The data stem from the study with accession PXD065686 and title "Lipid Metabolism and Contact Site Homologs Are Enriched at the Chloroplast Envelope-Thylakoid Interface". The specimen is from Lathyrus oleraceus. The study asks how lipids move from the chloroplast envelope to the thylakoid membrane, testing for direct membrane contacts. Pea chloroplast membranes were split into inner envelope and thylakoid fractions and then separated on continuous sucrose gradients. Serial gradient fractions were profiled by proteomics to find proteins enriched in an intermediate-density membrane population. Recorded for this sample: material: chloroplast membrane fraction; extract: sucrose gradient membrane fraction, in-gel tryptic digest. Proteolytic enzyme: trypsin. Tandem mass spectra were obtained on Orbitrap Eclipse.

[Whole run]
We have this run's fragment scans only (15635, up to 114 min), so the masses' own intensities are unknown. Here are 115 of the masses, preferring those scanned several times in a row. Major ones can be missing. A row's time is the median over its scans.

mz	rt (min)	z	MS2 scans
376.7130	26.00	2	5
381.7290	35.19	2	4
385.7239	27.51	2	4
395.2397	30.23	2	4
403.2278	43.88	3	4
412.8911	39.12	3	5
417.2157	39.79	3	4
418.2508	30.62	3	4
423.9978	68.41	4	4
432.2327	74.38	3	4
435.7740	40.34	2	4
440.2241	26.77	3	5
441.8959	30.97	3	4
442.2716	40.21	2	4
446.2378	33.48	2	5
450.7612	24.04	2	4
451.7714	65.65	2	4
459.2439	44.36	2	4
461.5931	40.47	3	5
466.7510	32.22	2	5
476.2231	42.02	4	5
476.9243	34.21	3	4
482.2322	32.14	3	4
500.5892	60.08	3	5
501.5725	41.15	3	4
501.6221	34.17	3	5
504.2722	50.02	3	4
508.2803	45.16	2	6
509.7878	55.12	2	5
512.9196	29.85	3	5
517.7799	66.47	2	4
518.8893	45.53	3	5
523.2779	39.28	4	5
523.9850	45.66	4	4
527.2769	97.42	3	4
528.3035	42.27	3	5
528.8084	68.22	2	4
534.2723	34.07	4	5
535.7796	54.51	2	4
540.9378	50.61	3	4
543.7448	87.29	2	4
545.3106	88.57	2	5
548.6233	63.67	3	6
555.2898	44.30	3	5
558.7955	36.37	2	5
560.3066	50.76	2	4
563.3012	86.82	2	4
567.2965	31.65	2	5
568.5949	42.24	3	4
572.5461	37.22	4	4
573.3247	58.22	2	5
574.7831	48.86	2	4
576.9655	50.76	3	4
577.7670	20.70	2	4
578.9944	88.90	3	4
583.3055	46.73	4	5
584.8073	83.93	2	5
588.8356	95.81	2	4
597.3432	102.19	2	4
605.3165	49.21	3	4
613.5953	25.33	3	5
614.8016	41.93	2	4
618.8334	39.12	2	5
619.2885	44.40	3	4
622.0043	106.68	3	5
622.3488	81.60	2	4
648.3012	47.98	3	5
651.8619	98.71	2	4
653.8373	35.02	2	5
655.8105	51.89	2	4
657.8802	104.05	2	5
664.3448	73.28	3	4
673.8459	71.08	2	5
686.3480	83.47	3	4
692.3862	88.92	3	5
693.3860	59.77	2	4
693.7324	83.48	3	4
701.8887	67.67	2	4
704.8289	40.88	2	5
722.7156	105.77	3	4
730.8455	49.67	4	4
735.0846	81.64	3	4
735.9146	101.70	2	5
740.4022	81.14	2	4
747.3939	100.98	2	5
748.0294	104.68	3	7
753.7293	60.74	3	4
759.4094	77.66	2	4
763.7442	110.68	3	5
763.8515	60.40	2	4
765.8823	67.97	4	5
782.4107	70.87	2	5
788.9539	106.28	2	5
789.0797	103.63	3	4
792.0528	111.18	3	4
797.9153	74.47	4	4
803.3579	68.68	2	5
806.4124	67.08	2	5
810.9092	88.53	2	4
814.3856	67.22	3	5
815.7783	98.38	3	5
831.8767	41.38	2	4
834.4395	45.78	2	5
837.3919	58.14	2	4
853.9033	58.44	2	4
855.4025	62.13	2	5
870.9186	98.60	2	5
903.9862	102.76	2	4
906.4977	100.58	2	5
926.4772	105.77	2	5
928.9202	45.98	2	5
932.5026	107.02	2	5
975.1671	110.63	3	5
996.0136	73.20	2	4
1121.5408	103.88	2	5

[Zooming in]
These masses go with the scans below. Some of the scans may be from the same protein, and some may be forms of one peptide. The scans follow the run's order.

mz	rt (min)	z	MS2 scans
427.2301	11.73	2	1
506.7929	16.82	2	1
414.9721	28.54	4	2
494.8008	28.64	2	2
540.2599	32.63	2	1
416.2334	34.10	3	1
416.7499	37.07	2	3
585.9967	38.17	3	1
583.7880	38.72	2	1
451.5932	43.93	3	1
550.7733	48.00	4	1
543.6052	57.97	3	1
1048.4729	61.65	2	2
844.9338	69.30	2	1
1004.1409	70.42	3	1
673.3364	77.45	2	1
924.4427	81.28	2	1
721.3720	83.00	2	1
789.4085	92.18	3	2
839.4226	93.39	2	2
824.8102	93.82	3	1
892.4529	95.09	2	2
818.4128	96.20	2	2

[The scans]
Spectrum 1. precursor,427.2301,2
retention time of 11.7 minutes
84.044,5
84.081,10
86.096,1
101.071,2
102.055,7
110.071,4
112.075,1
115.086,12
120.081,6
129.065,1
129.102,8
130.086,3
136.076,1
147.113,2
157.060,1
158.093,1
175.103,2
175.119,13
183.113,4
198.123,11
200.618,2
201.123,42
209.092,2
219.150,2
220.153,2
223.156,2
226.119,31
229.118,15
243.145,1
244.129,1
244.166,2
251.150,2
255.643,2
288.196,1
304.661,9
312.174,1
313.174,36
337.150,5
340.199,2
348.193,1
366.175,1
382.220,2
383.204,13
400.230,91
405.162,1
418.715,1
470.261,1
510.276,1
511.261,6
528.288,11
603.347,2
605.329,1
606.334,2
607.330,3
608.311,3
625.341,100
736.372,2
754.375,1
Leading candidate: VEPQPQR (0.99)
From: Multiple organellar RNA editing factor 2 (KIW84_063336, A0A9D4WAX6)
Fragment matches: imm(E-H2O) 84.044 | imm(Q) 101.071 | imm(E) 102.055 | y1-NH3 158.093 | y1 175.119 | int. PQ-CO 198.123 | a2 201.123 | int. PQ 226.119 | b2 229.118 | y5-NH3++ 304.661 | y5++ 313.174 | y3-H2O 382.220 | y3-NH3 383.204 | y3 400.230 | p-NH3++ 418.715 | y4-H2O 510.276 | y4-NH3 511.261 | y4 528.288 | y5-NH3 608.311 | y5 625.341 | y6-H2O 736.372

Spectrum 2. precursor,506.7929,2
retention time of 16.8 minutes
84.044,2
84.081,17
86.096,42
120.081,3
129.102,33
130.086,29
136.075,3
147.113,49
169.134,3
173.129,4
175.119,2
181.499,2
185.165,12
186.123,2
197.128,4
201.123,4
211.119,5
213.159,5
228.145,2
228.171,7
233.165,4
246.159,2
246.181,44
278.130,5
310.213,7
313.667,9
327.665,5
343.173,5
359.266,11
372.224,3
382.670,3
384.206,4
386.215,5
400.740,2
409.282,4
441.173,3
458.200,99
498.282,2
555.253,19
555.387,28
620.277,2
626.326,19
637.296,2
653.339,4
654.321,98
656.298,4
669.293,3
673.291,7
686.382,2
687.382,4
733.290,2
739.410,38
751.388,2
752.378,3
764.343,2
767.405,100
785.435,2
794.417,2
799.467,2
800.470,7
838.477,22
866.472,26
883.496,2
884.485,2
Leading candidate: ARDDPVIVK (0.99)
From: AtTam37 zinc finger domain-containing protein (KIW84_056790, A0A9D4WZA6)
Fragment matches: imm(K-NH3) 84.081 | imm(L/I) 86.096 | y1-H2O 129.102 | y1-NH3 130.086 | y1 147.113 | int. PV-CO 169.134 | int. VI-CO 185.165 | int. PV 197.128 | b2-NH3 211.119 | int. VI 213.159 | b2 228.145 | y2-H2O 228.171 | y2 246.181 | b5++ 278.130 | int. PVI 310.213 | b6++ 327.665 | b3 343.173 | y3 359.266 | b7++ 384.206 | int. PVIV 409.282 | b4-NH3 441.173 | b4 458.200 | p-NH3++ 498.282 | b5 555.253 | y5 555.387 | a6 626.326 | b6-NH3 637.296 | b6 654.321 | a7 739.410 | b7 767.405 | y7 785.435 | a8 838.477 | b8 866.472

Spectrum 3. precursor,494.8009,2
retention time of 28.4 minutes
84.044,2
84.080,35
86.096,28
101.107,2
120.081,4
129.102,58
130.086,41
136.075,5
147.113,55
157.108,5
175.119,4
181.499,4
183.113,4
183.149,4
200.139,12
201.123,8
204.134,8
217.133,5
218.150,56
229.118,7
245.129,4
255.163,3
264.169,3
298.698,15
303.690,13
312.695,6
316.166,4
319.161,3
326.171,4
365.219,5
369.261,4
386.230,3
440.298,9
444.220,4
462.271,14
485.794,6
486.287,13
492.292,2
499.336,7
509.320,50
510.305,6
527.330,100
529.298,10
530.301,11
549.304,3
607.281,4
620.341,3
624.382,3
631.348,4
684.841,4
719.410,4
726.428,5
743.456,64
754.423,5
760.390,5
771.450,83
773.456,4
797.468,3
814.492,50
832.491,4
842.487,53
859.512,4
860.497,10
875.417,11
Leading candidate: RIVASPFAK (0.99)
From: Dihydrolipoamide acetyltransferase component of pyruvate dehydrogenase complex (KIW84_065047, A0A9D5A927)
Fragment matches: imm(K-NH3) 84.080 | imm(L/I) 86.096 | imm(K) 101.107 | imm(F) 120.081 | y1-H2O 129.102 | y1-NH3 130.086 | y1 147.113 | y2-H2O 200.139 | y2-NH3 201.123 | int. PF-CO 217.133 | y2 218.150 | int. PF 245.129 | b5-H2O++ 255.163 | b5++ 264.169 | b6-H2O++ 303.690 | b6++ 312.695 | int. PFA 316.166 | y3 365.219 | b3 369.261 | b7++ 386.230 | b4 440.298 | y4 462.271 | p-H2O++ 485.794 | p-NH3++ 486.287 | a5 499.336 | b5-H2O 509.320 | b5-NH3 510.305 | b5 527.330 | y5 549.304 | y6 620.341 | b6 624.382 | y7 719.410 | a7 743.456 | b7-NH3 754.423 | b7 771.450 | a8 814.492 | y8 832.491 | b8 842.487

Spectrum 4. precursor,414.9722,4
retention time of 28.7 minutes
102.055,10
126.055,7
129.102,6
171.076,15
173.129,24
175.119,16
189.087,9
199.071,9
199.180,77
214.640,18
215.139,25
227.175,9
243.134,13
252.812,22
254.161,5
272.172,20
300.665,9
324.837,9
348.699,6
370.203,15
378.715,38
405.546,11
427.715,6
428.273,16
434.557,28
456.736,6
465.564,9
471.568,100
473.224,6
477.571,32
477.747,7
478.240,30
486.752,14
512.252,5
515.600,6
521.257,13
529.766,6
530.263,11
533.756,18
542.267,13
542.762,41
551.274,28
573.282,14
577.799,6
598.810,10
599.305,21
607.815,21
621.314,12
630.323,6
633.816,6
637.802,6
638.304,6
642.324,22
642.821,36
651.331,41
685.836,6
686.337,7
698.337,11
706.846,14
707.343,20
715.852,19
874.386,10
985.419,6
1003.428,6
Leading candidate: LIESLETDRGDRPR (0.99)
From: Peptidyl-prolyl cis-trans isomerase (KIW84_066604, A0A9D5ABT5)
Fragment matches: imm(E) 102.055 | y1 175.119 | a2 199.180 | y3++ 214.640 | int. IE-CO 215.139 | b2 227.175 | int. IE 243.134 | y6+++ 252.812 | y2-H2O 254.161 | y2 272.172 | y5++ 300.665 | y8+++ 324.837 | y6-NH3++ 370.203 | y6++ 378.715 | y10+++ 405.546 | y7-NH3++ 427.715 | y3 428.273 | y11+++ 434.557 | y12+++ 477.571 | y8-H2O++ 477.747 | y8-NH3++ 478.240 | y8++ 486.752 | y9-H2O++ 542.267 | y9-NH3++ 542.762 | y9++ 551.274 | y10-H2O++ 598.810 | y10-NH3++ 599.305 | y10++ 607.815 | y11-H2O++ 642.324 | y11-NH3++ 642.821 | y11++ 651.331 | y12-H2O++ 706.846 | y12-NH3++ 707.343 | y12++ 715.852

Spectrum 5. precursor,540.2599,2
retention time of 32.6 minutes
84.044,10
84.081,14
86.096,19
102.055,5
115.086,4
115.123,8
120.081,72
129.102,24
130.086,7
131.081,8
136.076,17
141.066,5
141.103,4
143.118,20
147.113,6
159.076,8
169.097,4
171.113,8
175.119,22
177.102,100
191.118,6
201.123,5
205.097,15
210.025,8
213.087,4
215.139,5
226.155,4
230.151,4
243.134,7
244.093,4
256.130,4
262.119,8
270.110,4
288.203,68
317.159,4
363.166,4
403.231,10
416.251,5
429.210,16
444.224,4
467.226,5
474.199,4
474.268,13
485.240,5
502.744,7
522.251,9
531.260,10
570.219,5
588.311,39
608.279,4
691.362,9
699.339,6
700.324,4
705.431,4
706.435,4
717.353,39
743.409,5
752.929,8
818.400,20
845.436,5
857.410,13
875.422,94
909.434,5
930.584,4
Leading candidate: GFGTENADLR (0.99)
From: CRAL-TRIO domain-containing protein (KIW84_041872, A0A9D4X9S3)
Fragment matches: imm(E-H2O) 84.044 | imm(L/I) 86.096 | imm(E) 102.055 | imm(F) 120.081 | int. GT-CO 131.081 | int. GT-H2O 141.066 | int. GT 159.076 | y1 175.119 | a2 177.102 | b2 205.097 | int. EN 244.093 | b3 262.119 | y2 288.203 | b4 363.166 | y3 403.231 | y8-H2O++ 429.210 | b5-H2O 474.199 | y4 474.268 | y9-H2O++ 502.744 | y5 588.311 | y6-H2O 699.339 | y6-NH3 700.324 | y6 717.353 | y7 818.400 | y8-H2O 857.410 | y8 875.422

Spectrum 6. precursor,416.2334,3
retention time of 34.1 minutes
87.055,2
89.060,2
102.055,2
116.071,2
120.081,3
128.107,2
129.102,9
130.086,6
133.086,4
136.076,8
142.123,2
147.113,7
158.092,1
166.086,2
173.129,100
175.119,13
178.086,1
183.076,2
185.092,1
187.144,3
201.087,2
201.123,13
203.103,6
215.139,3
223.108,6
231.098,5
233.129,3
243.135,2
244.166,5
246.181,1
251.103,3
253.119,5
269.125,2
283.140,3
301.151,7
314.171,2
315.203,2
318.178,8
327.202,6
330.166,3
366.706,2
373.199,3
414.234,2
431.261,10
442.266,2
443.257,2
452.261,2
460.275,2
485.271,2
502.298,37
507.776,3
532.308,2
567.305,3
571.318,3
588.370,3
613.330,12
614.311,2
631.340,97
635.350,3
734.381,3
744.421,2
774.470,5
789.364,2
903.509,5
Leading candidate: LTEESVKDVVK (0.99)
From: CRAL-TRIO domain-containing protein (KIW84_041872, A0A9D4X9S3)
Fragment matches: imm(E) 102.055 | y1-H2O 129.102 | y1-NH3 130.086 | y1 147.113 | y3++ 173.129 | a2 187.144 | b2 215.139 | y2 246.181 | int. DVV 314.171 | int. SVK 315.203 | y4-H2O 442.266 | y8++ 452.261 | y4 460.275 | y9-H2O++ 507.776 | y10++ 567.305 | y5 588.370 | y7 774.470 | y8 903.509

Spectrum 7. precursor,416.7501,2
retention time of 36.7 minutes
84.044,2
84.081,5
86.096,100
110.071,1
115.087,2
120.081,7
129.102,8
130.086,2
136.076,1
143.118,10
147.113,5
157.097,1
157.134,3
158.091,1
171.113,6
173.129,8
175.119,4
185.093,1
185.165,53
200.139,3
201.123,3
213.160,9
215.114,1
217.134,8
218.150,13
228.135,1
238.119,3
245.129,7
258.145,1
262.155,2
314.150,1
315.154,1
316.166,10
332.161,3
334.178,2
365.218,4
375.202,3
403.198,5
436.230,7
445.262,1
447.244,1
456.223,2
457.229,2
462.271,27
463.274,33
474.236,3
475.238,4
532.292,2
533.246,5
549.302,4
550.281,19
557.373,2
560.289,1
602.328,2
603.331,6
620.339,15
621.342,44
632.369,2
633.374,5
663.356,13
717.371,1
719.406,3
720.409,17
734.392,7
Relative to scan 3, this peptide measures about 156.10 Da lighter. The peaks in common include scan 3's y1, y2, y3, y4, y5, y6 and y7. Moved by the same mass: scan 3's b3 to 213.160 (b2 here).
Leading candidate: IVASPFAK (0.99)
From: Dihydrolipoamide acetyltransferase component of pyruvate dehydrogenase complex (KIW84_065047, A0A9D5A927)
Fragment matches: imm(K-NH3) 84.081 | imm(L/I) 86.096 | imm(F) 120.081 | y1-H2O 129.102 | y1-NH3 130.086 | int. VA-CO 143.118 | y1 147.113 | int. SP-CO 157.097 | int. VA 171.113 | int. SP 185.093 | a2 185.165 | y2-H2O 200.139 | y2-NH3 201.123 | b2 213.160 | int. PF-CO 217.134 | y2 218.150 | int. PF 245.129 | int. VAS 258.145 | int. SPF-H2O 314.150 | int. PFA 316.166 | int. SPF 332.161 | y3 365.218 | int. ASPF 403.198 | y4 462.271 | y5 549.302 | y6-H2O 602.328 | y6 620.339 | y7 719.406

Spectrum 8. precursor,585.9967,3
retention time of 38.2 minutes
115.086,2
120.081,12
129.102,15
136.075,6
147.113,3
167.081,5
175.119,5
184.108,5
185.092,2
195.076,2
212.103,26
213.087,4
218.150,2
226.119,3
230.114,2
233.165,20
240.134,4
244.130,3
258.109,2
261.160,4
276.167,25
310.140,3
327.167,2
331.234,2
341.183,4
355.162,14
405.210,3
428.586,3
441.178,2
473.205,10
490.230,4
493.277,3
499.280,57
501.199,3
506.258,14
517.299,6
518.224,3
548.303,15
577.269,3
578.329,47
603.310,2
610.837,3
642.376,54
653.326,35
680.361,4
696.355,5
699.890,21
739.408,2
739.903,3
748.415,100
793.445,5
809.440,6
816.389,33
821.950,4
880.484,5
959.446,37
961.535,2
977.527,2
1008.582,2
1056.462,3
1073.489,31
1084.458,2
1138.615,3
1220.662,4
Leading candidate: IFPDKPVTVRPTETR (0.99)
From: Large ribosomal subunit protein uL16c (rpl16, A0A0F6NG84)
Fragment matches: imm(F) 120.081 | y1 175.119 | int. PD-CO 185.092 | int. PD 213.087 | a2 233.165 | int. DK 244.130 | b2 261.160 | y2 276.167 | b6-NH3++ 341.183 | y3 405.210 | y13+++ 499.280 | y4 506.258 | y14+++ 548.303 | y10++ 578.329 | y5 603.310 | y11++ 642.376 | y12++ 699.890 | y13-H2O++ 739.408 | y13-NH3++ 739.903 | y13++ 748.415 | y14++ 821.950 | y10-NH3 1138.615

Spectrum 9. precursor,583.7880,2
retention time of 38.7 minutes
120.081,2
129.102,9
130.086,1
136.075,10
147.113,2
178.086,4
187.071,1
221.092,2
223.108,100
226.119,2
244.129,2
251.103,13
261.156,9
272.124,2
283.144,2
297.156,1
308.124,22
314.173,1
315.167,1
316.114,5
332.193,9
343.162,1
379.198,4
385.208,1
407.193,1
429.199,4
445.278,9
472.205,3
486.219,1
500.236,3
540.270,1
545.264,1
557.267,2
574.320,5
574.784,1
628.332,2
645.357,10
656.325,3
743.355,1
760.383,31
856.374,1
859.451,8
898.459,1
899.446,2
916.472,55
Leading candidate: SYGVDAELANK (0.99)
From: PPIase cyclophilin-type domain-containing protein (KIW84_041491, A0A9D4XD10)
Fragment matches: y1-H2O 129.102 | y1-NH3 130.086 | imm(Y) 136.075 | y1 147.113 | int. DA 187.071 | int. YG 221.092 | a2 223.108 | y2-NH3 244.129 | b2 251.103 | y2 261.156 | int. GVD 272.124 | b3 308.124 | int. AEL 314.173 | y3-NH3 315.167 | int. DAE 316.114 | y3 332.193 | int. GVDA 343.162 | a4 379.198 | int. AELA 385.208 | b4 407.193 | int. DAEL 429.199 | y4 445.278 | y10++ 540.270 | y5 574.320 | p-H2O++ 574.784 | y6-NH3 628.332 | y6 645.357 | y7-NH3 743.355 | y7 760.383 | y8 859.451 | y9-H2O 898.459 | y9-NH3 899.446 | y9 916.472

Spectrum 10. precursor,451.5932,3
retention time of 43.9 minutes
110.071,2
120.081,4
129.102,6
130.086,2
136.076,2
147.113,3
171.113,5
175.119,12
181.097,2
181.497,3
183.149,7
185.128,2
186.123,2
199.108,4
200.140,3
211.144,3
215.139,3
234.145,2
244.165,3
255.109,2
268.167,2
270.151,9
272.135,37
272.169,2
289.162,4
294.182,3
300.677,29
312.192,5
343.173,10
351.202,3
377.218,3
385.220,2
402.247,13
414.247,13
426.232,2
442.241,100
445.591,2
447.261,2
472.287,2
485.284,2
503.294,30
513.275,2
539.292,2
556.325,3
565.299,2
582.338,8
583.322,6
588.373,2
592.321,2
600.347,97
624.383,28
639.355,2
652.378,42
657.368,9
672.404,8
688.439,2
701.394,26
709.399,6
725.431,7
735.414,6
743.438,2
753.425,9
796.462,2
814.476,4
Leading candidate: RN[+0.9840]AVPITPTLNR (0.90)
From: Alpha-S2-casein (CSN1S2, P02663, Bos taurus), a common contaminant
Fragment matches: int. AV 171.113 | y1 175.119 | int. TP-H2O 181.097 | int. PI-CO 183.149 | int. TP 199.108 | int. PI 211.144 | int. IT 215.139 | b2-NH3 255.109 | int. AVP 268.167 | b5++ 270.151 | b2 272.135 | y2 289.162 | int. PIT-H2O 294.182 | y5++ 300.677 | int. PIT 312.192 | b3 343.173 | y6++ 351.202 | b7++ 377.218 | y3-NH3 385.220 | y3 402.247 | a4 414.247 | int. PTLN 426.232 | b4 442.241 | p-H2O+++ 445.591 | y8-H2O++ 447.261 | y4-H2O 485.284 | y4 503.294 | b5 539.292 | y5-H2O 582.338 | y5-NH3 583.322 | y5 600.347 | a6 624.383 | b6 652.378 | y6 701.394 | a7 725.431 | b7-H2O 735.414 | b7 753.425 | y7-H2O 796.462 | y7 814.476

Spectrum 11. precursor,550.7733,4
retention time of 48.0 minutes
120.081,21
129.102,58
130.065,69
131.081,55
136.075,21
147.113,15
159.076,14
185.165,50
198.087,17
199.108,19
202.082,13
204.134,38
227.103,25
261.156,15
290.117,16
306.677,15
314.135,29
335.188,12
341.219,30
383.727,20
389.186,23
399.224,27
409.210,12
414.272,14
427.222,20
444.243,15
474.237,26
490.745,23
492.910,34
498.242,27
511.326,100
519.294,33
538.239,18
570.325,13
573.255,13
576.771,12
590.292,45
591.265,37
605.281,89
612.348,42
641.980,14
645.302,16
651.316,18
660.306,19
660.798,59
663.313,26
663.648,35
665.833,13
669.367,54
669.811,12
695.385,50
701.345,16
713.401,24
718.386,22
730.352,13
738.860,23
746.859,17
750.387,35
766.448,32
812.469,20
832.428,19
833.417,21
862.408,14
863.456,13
Leading candidate: VIKDFM[+15.9949]IQGGDFDKGNGTGGK (0.99)
From: Peptidyl-prolyl cis-trans isomerase (KIW84_066604, A0A9D5ABT5)
Fragment matches: imm(F) 120.081 | y1-H2O 129.102 | y3++ 131.081 | y1 147.113 | a2 185.165 | y2 204.134 | y3 261.156 | int. M[+15.9949]IQ 389.186 | y10++ 490.745 | y7-NH3 573.255 | y12++ 576.771 | y7 590.292 | y13++ 605.281 | y14-H2O++ 660.306 | y14-NH3++ 660.798 | y19+++ 663.313 | y19+++ isotope 663.648 | y8 718.386 | b6 750.387 | y9 833.417

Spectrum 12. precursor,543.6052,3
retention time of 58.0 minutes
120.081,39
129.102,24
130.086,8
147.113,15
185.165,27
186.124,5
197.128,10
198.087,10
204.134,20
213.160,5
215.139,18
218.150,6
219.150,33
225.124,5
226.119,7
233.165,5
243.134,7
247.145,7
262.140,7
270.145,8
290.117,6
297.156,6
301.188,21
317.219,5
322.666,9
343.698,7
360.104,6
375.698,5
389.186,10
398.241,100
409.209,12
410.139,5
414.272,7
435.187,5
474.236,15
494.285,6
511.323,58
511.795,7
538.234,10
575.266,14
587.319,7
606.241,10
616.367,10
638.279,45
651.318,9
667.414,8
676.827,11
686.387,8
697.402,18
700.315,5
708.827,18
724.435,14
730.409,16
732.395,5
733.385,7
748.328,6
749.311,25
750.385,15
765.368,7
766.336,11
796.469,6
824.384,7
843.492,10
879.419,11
Relative to scan 11, the neutral mass is about 571.27 Da lighter. Shared peaks include that scan's b6 and y1. Moved by the same mass: scan 11's y9 to 262.140 (y2 here).
Leading candidate: VIKDFM[+15.9949]IQGGDFDK (0.99)
From: Peptidyl-prolyl cis-trans isomerase (KIW84_066604, A0A9D5ABT5)
Fragment matches: imm(F) 120.081 | y1-H2O 129.102 | y1-NH3 130.086 | y1 147.113 | a2 185.165 | b2 213.160 | y2 262.140 | b6++ 375.698 | int. M[+15.9949]IQ 389.186 | y3 409.209 | int. DFM[+15.9949] 410.139 | int. KDFM[+15.9949] 538.234 | y6 638.279 | y12-CH4SO++ 676.827 | b6-CH4SO 686.387 | y12-NH3++ 700.315 | y12++ 708.827 | y7-H2O 748.328 | y7-NH3 749.311 | b6 750.385 | y13++ 765.368 | y7 766.336 | y8 879.419
Apparently also in the isolation window: FVDDEPTTGGVIPPGK, charge 3, m/z 543.61; its peaks: y2 204.134 | b2 247.145 | y3 301.188 | y4 398.241 | y5 511.323 | b5 606.241 | y7 667.414 | y8 724.435

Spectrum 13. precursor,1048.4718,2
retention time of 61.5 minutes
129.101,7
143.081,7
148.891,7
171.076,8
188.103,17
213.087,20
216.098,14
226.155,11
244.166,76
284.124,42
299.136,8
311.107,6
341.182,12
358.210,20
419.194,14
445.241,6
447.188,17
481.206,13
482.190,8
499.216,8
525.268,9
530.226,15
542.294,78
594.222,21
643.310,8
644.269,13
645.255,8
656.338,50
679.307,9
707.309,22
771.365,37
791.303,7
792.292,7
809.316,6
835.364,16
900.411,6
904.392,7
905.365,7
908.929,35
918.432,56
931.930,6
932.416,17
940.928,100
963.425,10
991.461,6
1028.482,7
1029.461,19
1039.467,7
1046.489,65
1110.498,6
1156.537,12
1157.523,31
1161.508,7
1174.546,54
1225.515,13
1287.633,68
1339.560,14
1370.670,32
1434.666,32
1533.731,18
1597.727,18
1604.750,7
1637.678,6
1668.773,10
Leading candidate: NTPDAYM[+15.9949]LQQFDNPSNPK (0.99)
From: Cysteine synthase (KIW84_073094, A0A9D4VMZ2)
Fragment matches: y1-H2O 129.101 | a2 188.103 | int. PD 213.087 | b2 216.098 | y2-H2O 226.155 | y2 244.166 | int. PDA 284.124 | int. NPS 299.136 | int. YM[+15.9949] 311.107 | y3-NH3 341.182 | y3 358.210 | y4 445.241 | int. PDAY 447.188 | b5-H2O 481.206 | b5-NH3 482.190 | b5 499.216 | y5-NH3 525.268 | y5 542.294 | int. PDAYM[+15.9949] 594.222 | b6-H2O 644.269 | b6-NH3 645.255 | y6 656.338 | int. PDAYM[+15.9949]L 707.309 | y7 771.365 | b7-H2O 791.303 | b7-NH3 792.292 | b7 809.316 | b8-H2O 904.392 | b8-NH3 905.365 | y16-CH4SO++ 908.929 | y8 918.432 | y16-H2O++ 931.930 | y16-NH3++ 932.416 | y16++ 940.928 | y17++ 991.461 | y9-H2O 1028.482 | y9-NH3 1029.461 | p-H2O++ 1039.467 | y9 1046.489 | y10-H2O 1156.537 | y10-NH3 1157.523 | y10 1174.546 | y11 1287.633 | y12-CH4SO 1370.670 | y12 1434.666 | y13-CH4SO 1533.731 | y13 1597.727 | y14 1668.773

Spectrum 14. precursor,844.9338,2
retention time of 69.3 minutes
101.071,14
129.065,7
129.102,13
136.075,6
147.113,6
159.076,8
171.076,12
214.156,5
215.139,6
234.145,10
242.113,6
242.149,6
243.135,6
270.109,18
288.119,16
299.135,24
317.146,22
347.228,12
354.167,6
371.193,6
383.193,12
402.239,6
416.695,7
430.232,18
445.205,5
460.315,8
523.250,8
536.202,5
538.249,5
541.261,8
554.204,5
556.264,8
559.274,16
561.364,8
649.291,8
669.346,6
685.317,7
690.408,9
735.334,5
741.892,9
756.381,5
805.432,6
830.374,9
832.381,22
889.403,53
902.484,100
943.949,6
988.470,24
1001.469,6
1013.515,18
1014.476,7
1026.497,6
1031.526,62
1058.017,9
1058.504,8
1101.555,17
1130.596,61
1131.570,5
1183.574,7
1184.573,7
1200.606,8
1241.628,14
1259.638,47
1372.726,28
Leading candidate: STQLEVEPDETILSK (0.99)
From: Ferulic acid decarboxylase 1 (KIW84_046432, A0A9D5AY76)
Fragment matches: imm(Q) 101.071 | y1-H2O 129.102 | y1 147.113 | b2-H2O 171.076 | int. QL-CO 214.156 | int. TI 215.139 | y2 234.145 | int. QL 242.149 | int. LE 243.135 | b3-H2O 299.135 | b3 317.146 | y3 347.228 | int. QLE 371.193 | b4 430.232 | y4 460.315 | b5-H2O 541.261 | int. PDETI 556.264 | b5 559.274 | y5 561.364 | int. PDETIL 669.346 | y6 690.408 | y13-H2O++ 741.892 | y7 805.432 | y8 902.484 | y9-H2O 1013.515 | y9 1031.526 | y10 1130.596 | y11-H2O 1241.628 | y11 1259.638 | y12 1372.726

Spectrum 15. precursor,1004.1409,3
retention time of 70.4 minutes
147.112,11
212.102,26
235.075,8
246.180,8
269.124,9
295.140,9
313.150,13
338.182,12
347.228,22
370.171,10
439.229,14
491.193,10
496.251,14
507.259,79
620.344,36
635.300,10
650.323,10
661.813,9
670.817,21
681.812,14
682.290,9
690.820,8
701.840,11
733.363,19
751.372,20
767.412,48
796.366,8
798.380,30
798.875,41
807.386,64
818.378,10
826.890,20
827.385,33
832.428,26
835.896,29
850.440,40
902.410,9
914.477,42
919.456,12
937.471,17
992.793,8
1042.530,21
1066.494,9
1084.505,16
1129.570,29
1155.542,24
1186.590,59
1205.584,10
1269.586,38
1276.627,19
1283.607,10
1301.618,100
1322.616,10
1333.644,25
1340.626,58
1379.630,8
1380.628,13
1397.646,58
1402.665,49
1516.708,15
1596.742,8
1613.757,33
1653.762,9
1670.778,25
Leading candidate: LSHTGPGTVSM[+15.9949]ANAGPNTN[+0.9840]GSQFFIC[+57.0215]TVK (0.99)
From: Peptidyl-prolyl cis-trans isomerase (KIW84_066604, A0A9D5ABT5)
Fragment matches: y1 147.112 | int. PN 212.102 | int. SM[+15.9949] 235.075 | y2 246.180 | int. GPN 269.124 | int. PNT-H2O 295.140 | int. PNT 313.150 | b3 338.182 | y3 347.228 | int. GPNT 370.171 | b4 439.229 | b5 496.251 | y4 507.259 | y5 620.344 | b13++ 635.300 | b7 650.323 | b14-H2O++ 661.813 | b14++ 670.817 | b15-NH3++ 690.820 | y12++ 701.840 | b8-H2O 733.363 | b8 751.372 | y6 767.412 | b17-NH3++ 796.366 | y14-H2O++ 798.380 | y14-NH3++ 798.875 | y14++ 807.386 | y15-H2O++ 826.890 | y15-NH3++ 827.385 | b9-H2O 832.428 | y15++ 835.896 | b9 850.440 | y7 914.477 | b10-H2O 919.456 | b10 937.471 | y8 1042.530 | b11-H2O 1066.494 | b11 1084.505 | y9 1129.570 | b12 1155.542 | y10 1186.590 | b13-CH4SO 1205.584 | b13 1269.586 | b14-CH4SO 1276.627 | y11-H2O 1283.607 | y11 1301.618 | b14-H2O 1322.616 | b15-CH4SO 1333.644 | b14 1340.626 | b15-H2O 1379.630 | b15-NH3 1380.628 | b15 1397.646 | y12 1402.665 | y13 1516.708 | y14-NH3 1596.742 | y14 1613.757 | y15-NH3 1653.762 | y15 1670.778

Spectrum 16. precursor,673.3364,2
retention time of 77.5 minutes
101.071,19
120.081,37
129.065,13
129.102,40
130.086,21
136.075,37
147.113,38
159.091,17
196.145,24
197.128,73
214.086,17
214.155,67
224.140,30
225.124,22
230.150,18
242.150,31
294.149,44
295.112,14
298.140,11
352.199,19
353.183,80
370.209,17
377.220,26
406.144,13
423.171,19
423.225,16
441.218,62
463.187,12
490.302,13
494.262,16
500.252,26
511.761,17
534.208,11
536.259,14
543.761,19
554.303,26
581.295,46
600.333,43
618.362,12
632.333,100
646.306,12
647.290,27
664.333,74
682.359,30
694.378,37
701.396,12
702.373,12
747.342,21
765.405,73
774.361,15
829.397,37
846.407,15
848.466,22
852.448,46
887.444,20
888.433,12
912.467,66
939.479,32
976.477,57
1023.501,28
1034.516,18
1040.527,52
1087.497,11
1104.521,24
Leading candidate: QLQFM[+15.9949]QLFM[+15.9949]K (0.99)
From: Protein TRIGALACTOSYLDIACYLGLYCEROL 4, chloroplastic (KIW84_014172, A0A9D5BMH1)
Fragment matches: a1 101.071 | imm(F) 120.081 | y1-H2O 129.102 | y1-NH3 130.086 | y1 147.113 | a2 214.155 | b2-H2O 224.140 | b2-NH3 225.124 | y2-CH4SO 230.150 | b2 242.150 | y2 294.149 | int. FM[+15.9949] 295.112 | b3-H2O 352.199 | b3-NH3 353.183 | b3 370.209 | y3-CH4SO 377.220 | int. QFM[+15.9949] 423.171 | y3 441.218 | y4-CH4SO 490.302 | b4-NH3 500.252 | y4 554.303 | y5-CH4SO 618.362 | b5-H2O 646.306 | b5-NH3 647.290 | p-H2O++ 664.333 | y5 682.359 | b6-H2O 774.361 | y6 829.397 | b7-H2O 887.444 | b7-NH3 888.433 | y7-CH4SO 912.467 | b8-H2O 1034.516 | y8-CH4SO 1040.527 | y8-NH3 1087.497 | y8 1104.521

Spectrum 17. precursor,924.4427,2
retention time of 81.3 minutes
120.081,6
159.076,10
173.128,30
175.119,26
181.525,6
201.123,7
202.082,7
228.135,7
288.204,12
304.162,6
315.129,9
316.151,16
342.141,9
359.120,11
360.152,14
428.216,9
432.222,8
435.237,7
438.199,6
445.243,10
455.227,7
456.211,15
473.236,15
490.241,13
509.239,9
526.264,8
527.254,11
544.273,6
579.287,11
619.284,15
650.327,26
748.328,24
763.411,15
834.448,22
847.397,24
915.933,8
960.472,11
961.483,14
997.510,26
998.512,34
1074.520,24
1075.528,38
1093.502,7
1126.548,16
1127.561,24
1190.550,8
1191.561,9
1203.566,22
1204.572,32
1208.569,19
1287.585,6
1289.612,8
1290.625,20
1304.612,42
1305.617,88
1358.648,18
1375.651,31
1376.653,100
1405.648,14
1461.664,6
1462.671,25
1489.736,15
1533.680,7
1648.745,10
Leading candidate: TGSNLATENLVEEWER (0.99)
From: PPIase cyclophilin-type domain-containing protein (KIW84_041491, A0A9D4XD10)
Fragment matches: b2 159.076 | y1 175.119 | y2 304.162 | b4-H2O 342.141 | b4 360.152 | a5 445.243 | b5-H2O 455.227 | b5-NH3 456.211 | b5 473.236 | y3 490.241 | b6-H2O 526.264 | b6 544.273 | y4 619.284 | y5 748.328 | y6 847.397 | p-NH3++ 915.933 | y7 960.472 | y8 1074.520 | y9 1203.566 | y9 isotope 1204.572 | y10-NH3 1287.585 | y10 1304.612 | b13 1358.648 | y11 1375.651
Apparently also in the isolation window: SIDAGDYEYAIAFQER, charge 2, m/z 924.43; its peaks: b2 201.123 | b3 316.151 | y3 432.222 | y4 579.287 | y5 650.327 | y6 763.411 | y7 834.448 | y8 997.510 | y9 1126.548 | y10 1289.612 | y12 1461.664

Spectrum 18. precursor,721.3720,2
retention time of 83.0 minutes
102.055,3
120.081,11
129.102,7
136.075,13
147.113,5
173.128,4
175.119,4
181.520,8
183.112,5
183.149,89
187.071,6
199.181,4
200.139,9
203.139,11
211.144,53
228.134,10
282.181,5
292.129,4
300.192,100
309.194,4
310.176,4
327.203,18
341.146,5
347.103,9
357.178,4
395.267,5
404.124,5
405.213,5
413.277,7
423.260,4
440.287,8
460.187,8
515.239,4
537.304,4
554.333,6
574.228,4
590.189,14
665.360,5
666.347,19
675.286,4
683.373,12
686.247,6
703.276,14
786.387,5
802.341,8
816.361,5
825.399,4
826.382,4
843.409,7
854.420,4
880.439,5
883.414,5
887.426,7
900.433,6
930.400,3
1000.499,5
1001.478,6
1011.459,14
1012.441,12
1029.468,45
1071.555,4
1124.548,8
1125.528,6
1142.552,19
Leading candidate: QVVINEC[+57.0215]GELPIA (0.99)
From: Peptidyl-prolyl cis-trans isomerase (KIW84_066604, A0A9D5ABT5)
Fragment matches: imm(E) 102.055 | int. LP-CO 183.149 | int. GE 187.071 | a2 200.139 | y2 203.139 | int. LP 211.144 | b2 228.134 | y3-H2O 282.181 | y3 300.192 | b3-H2O 309.194 | b3-NH3 310.176 | b3 327.203 | int. EC[+57.0215]G 347.103 | int. INE 357.178 | y4-H2O 395.267 | int. NEC[+57.0215] 404.124 | y4 413.277 | b4-NH3 423.260 | b4 440.287 | int. C[+57.0215]GEL 460.187 | b5-NH3 537.304 | b5 554.333 | b6-H2O 665.360 | b6-NH3 666.347 | b6 683.373 | b7-H2O 825.399 | b7-NH3 826.382 | b7 843.409 | b8 900.433 | a9 1001.478 | b9-H2O 1011.459 | b9-NH3 1012.441 | b9 1029.468 | b10-H2O 1124.548 | b10-NH3 1125.528 | b10 1142.552

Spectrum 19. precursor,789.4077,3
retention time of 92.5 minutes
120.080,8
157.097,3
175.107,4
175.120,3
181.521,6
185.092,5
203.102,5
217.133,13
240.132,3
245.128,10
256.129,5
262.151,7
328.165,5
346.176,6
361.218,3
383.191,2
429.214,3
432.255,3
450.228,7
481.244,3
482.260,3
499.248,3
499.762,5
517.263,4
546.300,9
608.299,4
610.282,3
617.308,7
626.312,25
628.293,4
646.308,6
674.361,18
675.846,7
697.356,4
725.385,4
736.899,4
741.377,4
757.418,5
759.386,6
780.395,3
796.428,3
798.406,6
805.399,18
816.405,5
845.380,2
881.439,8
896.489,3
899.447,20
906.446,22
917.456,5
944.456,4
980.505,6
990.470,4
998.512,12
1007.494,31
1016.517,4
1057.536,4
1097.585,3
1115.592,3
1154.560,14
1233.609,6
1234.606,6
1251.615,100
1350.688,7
Leading candidate: TTASGVELGTVVPFTTMQNAVSR (0.99)
From: Dihydrolipoamide acetyltransferase component of pyruvate dehydrogenase complex (KIW84_065047, A0A9D5A927)
Fragment matches: imm(F) 120.080 | int. GV 157.097 | a2 175.107 | y1 175.120 | b2-H2O 185.092 | b2 203.102 | y2-NH3 245.128 | b3-H2O 256.129 | y2 262.151 | int. PFT-H2O 328.165 | int. PFT 346.176 | y3 361.218 | y4 432.255 | b6-H2O 499.248 | b6 517.263 | y5 546.300 | y11-H2O++ 617.308 | y11++ 626.312 | b7-H2O 628.293 | b7 646.308 | y6 674.361 | y12++ 675.846 | y13++ 725.385 | b8-H2O 741.377 | b8 759.386 | b9-H2O 798.406 | y7 805.399 | b9 816.405 | b10-H2O 899.447 | y8 906.446 | b10 917.456 | y9-NH3 990.470 | b11-H2O 998.512 | y9 1007.494 | b11 1016.517 | b12-H2O 1097.585 | b12 1115.592 | y10 1154.560 | y11-H2O 1233.609 | y11-NH3 1234.606 | y11 1251.615 | y12 1350.688

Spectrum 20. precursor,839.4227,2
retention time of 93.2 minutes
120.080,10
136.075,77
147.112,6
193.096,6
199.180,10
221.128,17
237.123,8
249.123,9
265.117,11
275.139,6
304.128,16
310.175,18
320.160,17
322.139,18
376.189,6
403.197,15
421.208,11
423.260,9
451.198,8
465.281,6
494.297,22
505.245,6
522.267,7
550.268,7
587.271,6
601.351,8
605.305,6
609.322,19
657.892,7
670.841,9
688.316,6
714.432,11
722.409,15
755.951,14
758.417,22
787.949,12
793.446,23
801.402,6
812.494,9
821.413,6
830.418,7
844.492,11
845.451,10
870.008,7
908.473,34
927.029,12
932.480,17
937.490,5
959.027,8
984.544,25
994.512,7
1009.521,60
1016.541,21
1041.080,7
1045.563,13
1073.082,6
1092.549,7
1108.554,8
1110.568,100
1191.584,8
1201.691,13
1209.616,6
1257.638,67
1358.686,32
Leading candidate: VGYTFTTDALDALYK (0.99)
From: Dihydrolipoamide acetyltransferase component of pyruvate dehydrogenase complex (KIW84_065047, A0A9D5A927)
Fragment matches: imm(F) 120.080 | imm(Y) 136.075 | y1 147.112 | int. TF-CO 221.128 | int. YT-CO 237.123 | int. TF 249.123 | int. YT 265.117 | int. GYT-H2O 304.128 | y2 310.175 | b3 320.160 | int. GYT 322.139 | b4-H2O 403.197 | b4 421.208 | y3 423.260 | y4 494.297 | b5-H2O 550.268 | y5 609.322 | y12-H2O++ 670.841 | y6 722.409 | y7 793.446 | p-H2O++ 830.418 | y8 908.473 | y9 1009.521 | y10-H2O 1092.549 | y10 1110.568 | y11 1257.638 | y12 1358.686

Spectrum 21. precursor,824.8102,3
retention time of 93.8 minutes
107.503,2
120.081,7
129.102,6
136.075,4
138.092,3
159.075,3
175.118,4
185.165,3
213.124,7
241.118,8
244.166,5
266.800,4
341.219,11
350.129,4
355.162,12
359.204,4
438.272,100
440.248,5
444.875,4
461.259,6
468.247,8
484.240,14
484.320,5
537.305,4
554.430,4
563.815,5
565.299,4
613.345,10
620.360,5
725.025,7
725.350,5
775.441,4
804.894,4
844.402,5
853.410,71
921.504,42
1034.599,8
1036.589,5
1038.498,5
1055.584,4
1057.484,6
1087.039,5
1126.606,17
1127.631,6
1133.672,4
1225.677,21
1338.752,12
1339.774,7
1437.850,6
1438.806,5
Leading candidate: unknown
Seems to contain ions of: VAVNSLLKDEGVLVIPTVADPPPK, charge 3, m/z 824.48; its peaks: y2 244.166 | y3 341.219 | y4 438.272 | y9 921.504 | b11 1126.606 | b12 1225.677

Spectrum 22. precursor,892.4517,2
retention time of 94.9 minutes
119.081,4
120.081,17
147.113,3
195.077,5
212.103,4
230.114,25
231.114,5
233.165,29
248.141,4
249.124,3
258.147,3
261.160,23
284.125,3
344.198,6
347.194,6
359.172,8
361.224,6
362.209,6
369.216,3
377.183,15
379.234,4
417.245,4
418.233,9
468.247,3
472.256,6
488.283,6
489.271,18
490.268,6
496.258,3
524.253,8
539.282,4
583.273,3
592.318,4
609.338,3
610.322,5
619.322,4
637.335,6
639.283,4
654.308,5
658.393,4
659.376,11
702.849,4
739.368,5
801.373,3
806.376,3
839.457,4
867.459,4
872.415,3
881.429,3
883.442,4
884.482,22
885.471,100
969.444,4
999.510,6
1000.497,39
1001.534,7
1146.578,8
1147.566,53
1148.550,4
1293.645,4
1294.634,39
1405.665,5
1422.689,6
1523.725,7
Leading candidate: no peptide assigned
Seems to contain ions of: IFTQFFDPEGIAAAQK, charge 2, m/z 891.96; its peaks: y1 147.113 | b2 261.160 | b3 362.209 | y4 417.245 | y5 488.283 | b4 490.268 | b5 637.335 | y7 658.393 | y9 884.482 | y10 999.510 | y11 1146.578 | y12 1293.645

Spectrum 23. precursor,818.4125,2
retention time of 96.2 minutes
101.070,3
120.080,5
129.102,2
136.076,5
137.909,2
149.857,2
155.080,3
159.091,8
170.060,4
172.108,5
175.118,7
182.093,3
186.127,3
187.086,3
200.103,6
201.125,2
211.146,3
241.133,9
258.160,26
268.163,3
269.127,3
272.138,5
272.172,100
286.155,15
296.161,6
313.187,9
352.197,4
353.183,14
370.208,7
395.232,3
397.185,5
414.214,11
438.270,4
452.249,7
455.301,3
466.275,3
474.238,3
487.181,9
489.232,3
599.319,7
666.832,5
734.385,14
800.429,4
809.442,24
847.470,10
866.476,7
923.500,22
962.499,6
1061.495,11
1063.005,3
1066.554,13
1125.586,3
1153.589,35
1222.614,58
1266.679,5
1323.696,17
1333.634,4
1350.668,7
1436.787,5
Leading candidate: WVQPYDIFLSDPR (0.99)
From: Protein TRIGALACTOSYLDIACYLGLYCEROL 4, chloroplastic (KIW84_014172, A0A9D5BMH1)
Fragment matches: imm(Q) 101.070 | imm(F) 120.080 | imm(Y) 136.076 | imm(W) 159.091 | y1 175.118 | int. LS 201.125 | a2 258.160 | y2 272.172 | b2 286.155 | b3-NH3 397.185 | b3 414.214 | y4 474.238 | int. PYDI 489.232 | y11-H2O++ 666.832 | y6 734.385 | y7 847.470 | y8 962.499 | y10 1222.614 | y11-NH3 1333.634 | y11 1350.668

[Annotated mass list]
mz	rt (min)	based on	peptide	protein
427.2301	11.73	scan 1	VEPQPQR	Multiple organellar RNA editing factor 2 (A0A9D4WAX6)
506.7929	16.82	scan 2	ARDDPVIVK	AtTam37 zinc finger domain-containing protein (A0A9D4WZA6)
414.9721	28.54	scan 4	LIESLETDRGDRPR	Peptidyl-prolyl cis-trans isomerase (A0A9D5ABT5)
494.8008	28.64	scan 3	RIVASPFAK	Dihydrolipoamide acetyltransferase component of pyruvate dehydrogenase complex (A0A9D5A927)
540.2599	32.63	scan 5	GFGTENADLR	CRAL-TRIO domain-containing protein (A0A9D4X9S3)
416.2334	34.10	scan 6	LTEESVKDVVK	CRAL-TRIO domain-containing protein (A0A9D4X9S3)
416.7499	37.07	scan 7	IVASPFAK	Dihydrolipoamide acetyltransferase component of pyruvate dehydrogenase complex (A0A9D5A927)
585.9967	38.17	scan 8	IFPDKPVTVRPTETR	rpl16
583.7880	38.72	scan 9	SYGVDAELANK	PPIase cyclophilin-type domain-containing protein (A0A9D4XD10)
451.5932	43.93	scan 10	RN[+0.9840]AVPITPTLNR	CSN1S2 of Bos taurus, a contaminant
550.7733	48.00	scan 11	VIKDFM[+15.9949]IQGGDFDKGNGTGGK	Peptidyl-prolyl cis-trans isomerase (A0A9D5ABT5)
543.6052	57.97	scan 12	VIKDFM[+15.9949]IQGGDFDK	Peptidyl-prolyl cis-trans isomerase (A0A9D5ABT5)
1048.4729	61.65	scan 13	NTPDAYM[+15.9949]LQQFDNPSNPK	Cysteine synthase (A0A9D4VMZ2)
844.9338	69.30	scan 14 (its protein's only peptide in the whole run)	STQLEVEPDETILSK	Ferulic acid decarboxylase 1 (A0A9D5AY76) (rests on one peptide)
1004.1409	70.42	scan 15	LSHTGPGTVSM[+15.9949]ANAGPNTN[+0.9840]GSQFFIC[+57.0215]TVK	Peptidyl-prolyl cis-trans isomerase (A0A9D5ABT5)
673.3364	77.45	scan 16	QLQFM[+15.9949]QLFM[+15.9949]K	Protein TRIGALACTOSYLDIACYLGLYCEROL 4, chloroplastic (A0A9D5BMH1)
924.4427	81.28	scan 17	TGSNLATENLVEEWER	PPIase cyclophilin-type domain-containing protein (A0A9D4XD10)
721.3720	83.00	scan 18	QVVINEC[+57.0215]GELPIA	Peptidyl-prolyl cis-trans isomerase (A0A9D5ABT5)
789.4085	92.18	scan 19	TTASGVELGTVVPFTTMQNAVSR	Dihydrolipoamide acetyltransferase component of pyruvate dehydrogenase complex (A0A9D5A927)
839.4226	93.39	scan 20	VGYTFTTDALDALYK	Dihydrolipoamide acetyltransferase component of pyruvate dehydrogenase complex (A0A9D5A927)
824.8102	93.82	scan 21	unassigned	-
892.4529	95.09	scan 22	unassigned	-
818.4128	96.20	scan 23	WVQPYDIFLSDPR	Protein TRIGALACTOSYLDIACYLGLYCEROL 4, chloroplastic (A0A9D5BMH1)

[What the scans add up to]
- Scans 3, 7, 19 and 20: 4 peptides of Dihydrolipoamide acetyltransferase component of pyruvate dehydrogenase complex (KIW84_065047, A0A9D5A927). These scans cover residues 179-187, 237-259 and 272-286 of its 466 residues.
- Scans 4, 11, 12, 15 and 18: 5 peptides of Peptidyl-prolyl cis-trans isomerase (KIW84_066604, A0A9D5ABT5). These scans cover residues 137-157, 171-199, 222-235 and 237-249 of its 249 residues.
- Scans 5 and 6: 2 peptides of CRAL-TRIO domain-containing protein (KIW84_041872, A0A9D4X9S3). These scans cover residues 106-116 and 181-190 of its 261 residues.
- Scans 9 and 17: 2 peptides of PPIase cyclophilin-type domain-containing protein (KIW84_041491, A0A9D4XD10). These scans cover residues 162-188 of its 321 residues.
- Scans 16 and 23: 2 peptides of Protein TRIGALACTOSYLDIACYLGLYCEROL 4, chloroplastic (KIW84_014172, A0A9D5BMH1). These scans cover residues 51-60 and 375-387 of its 572 residues.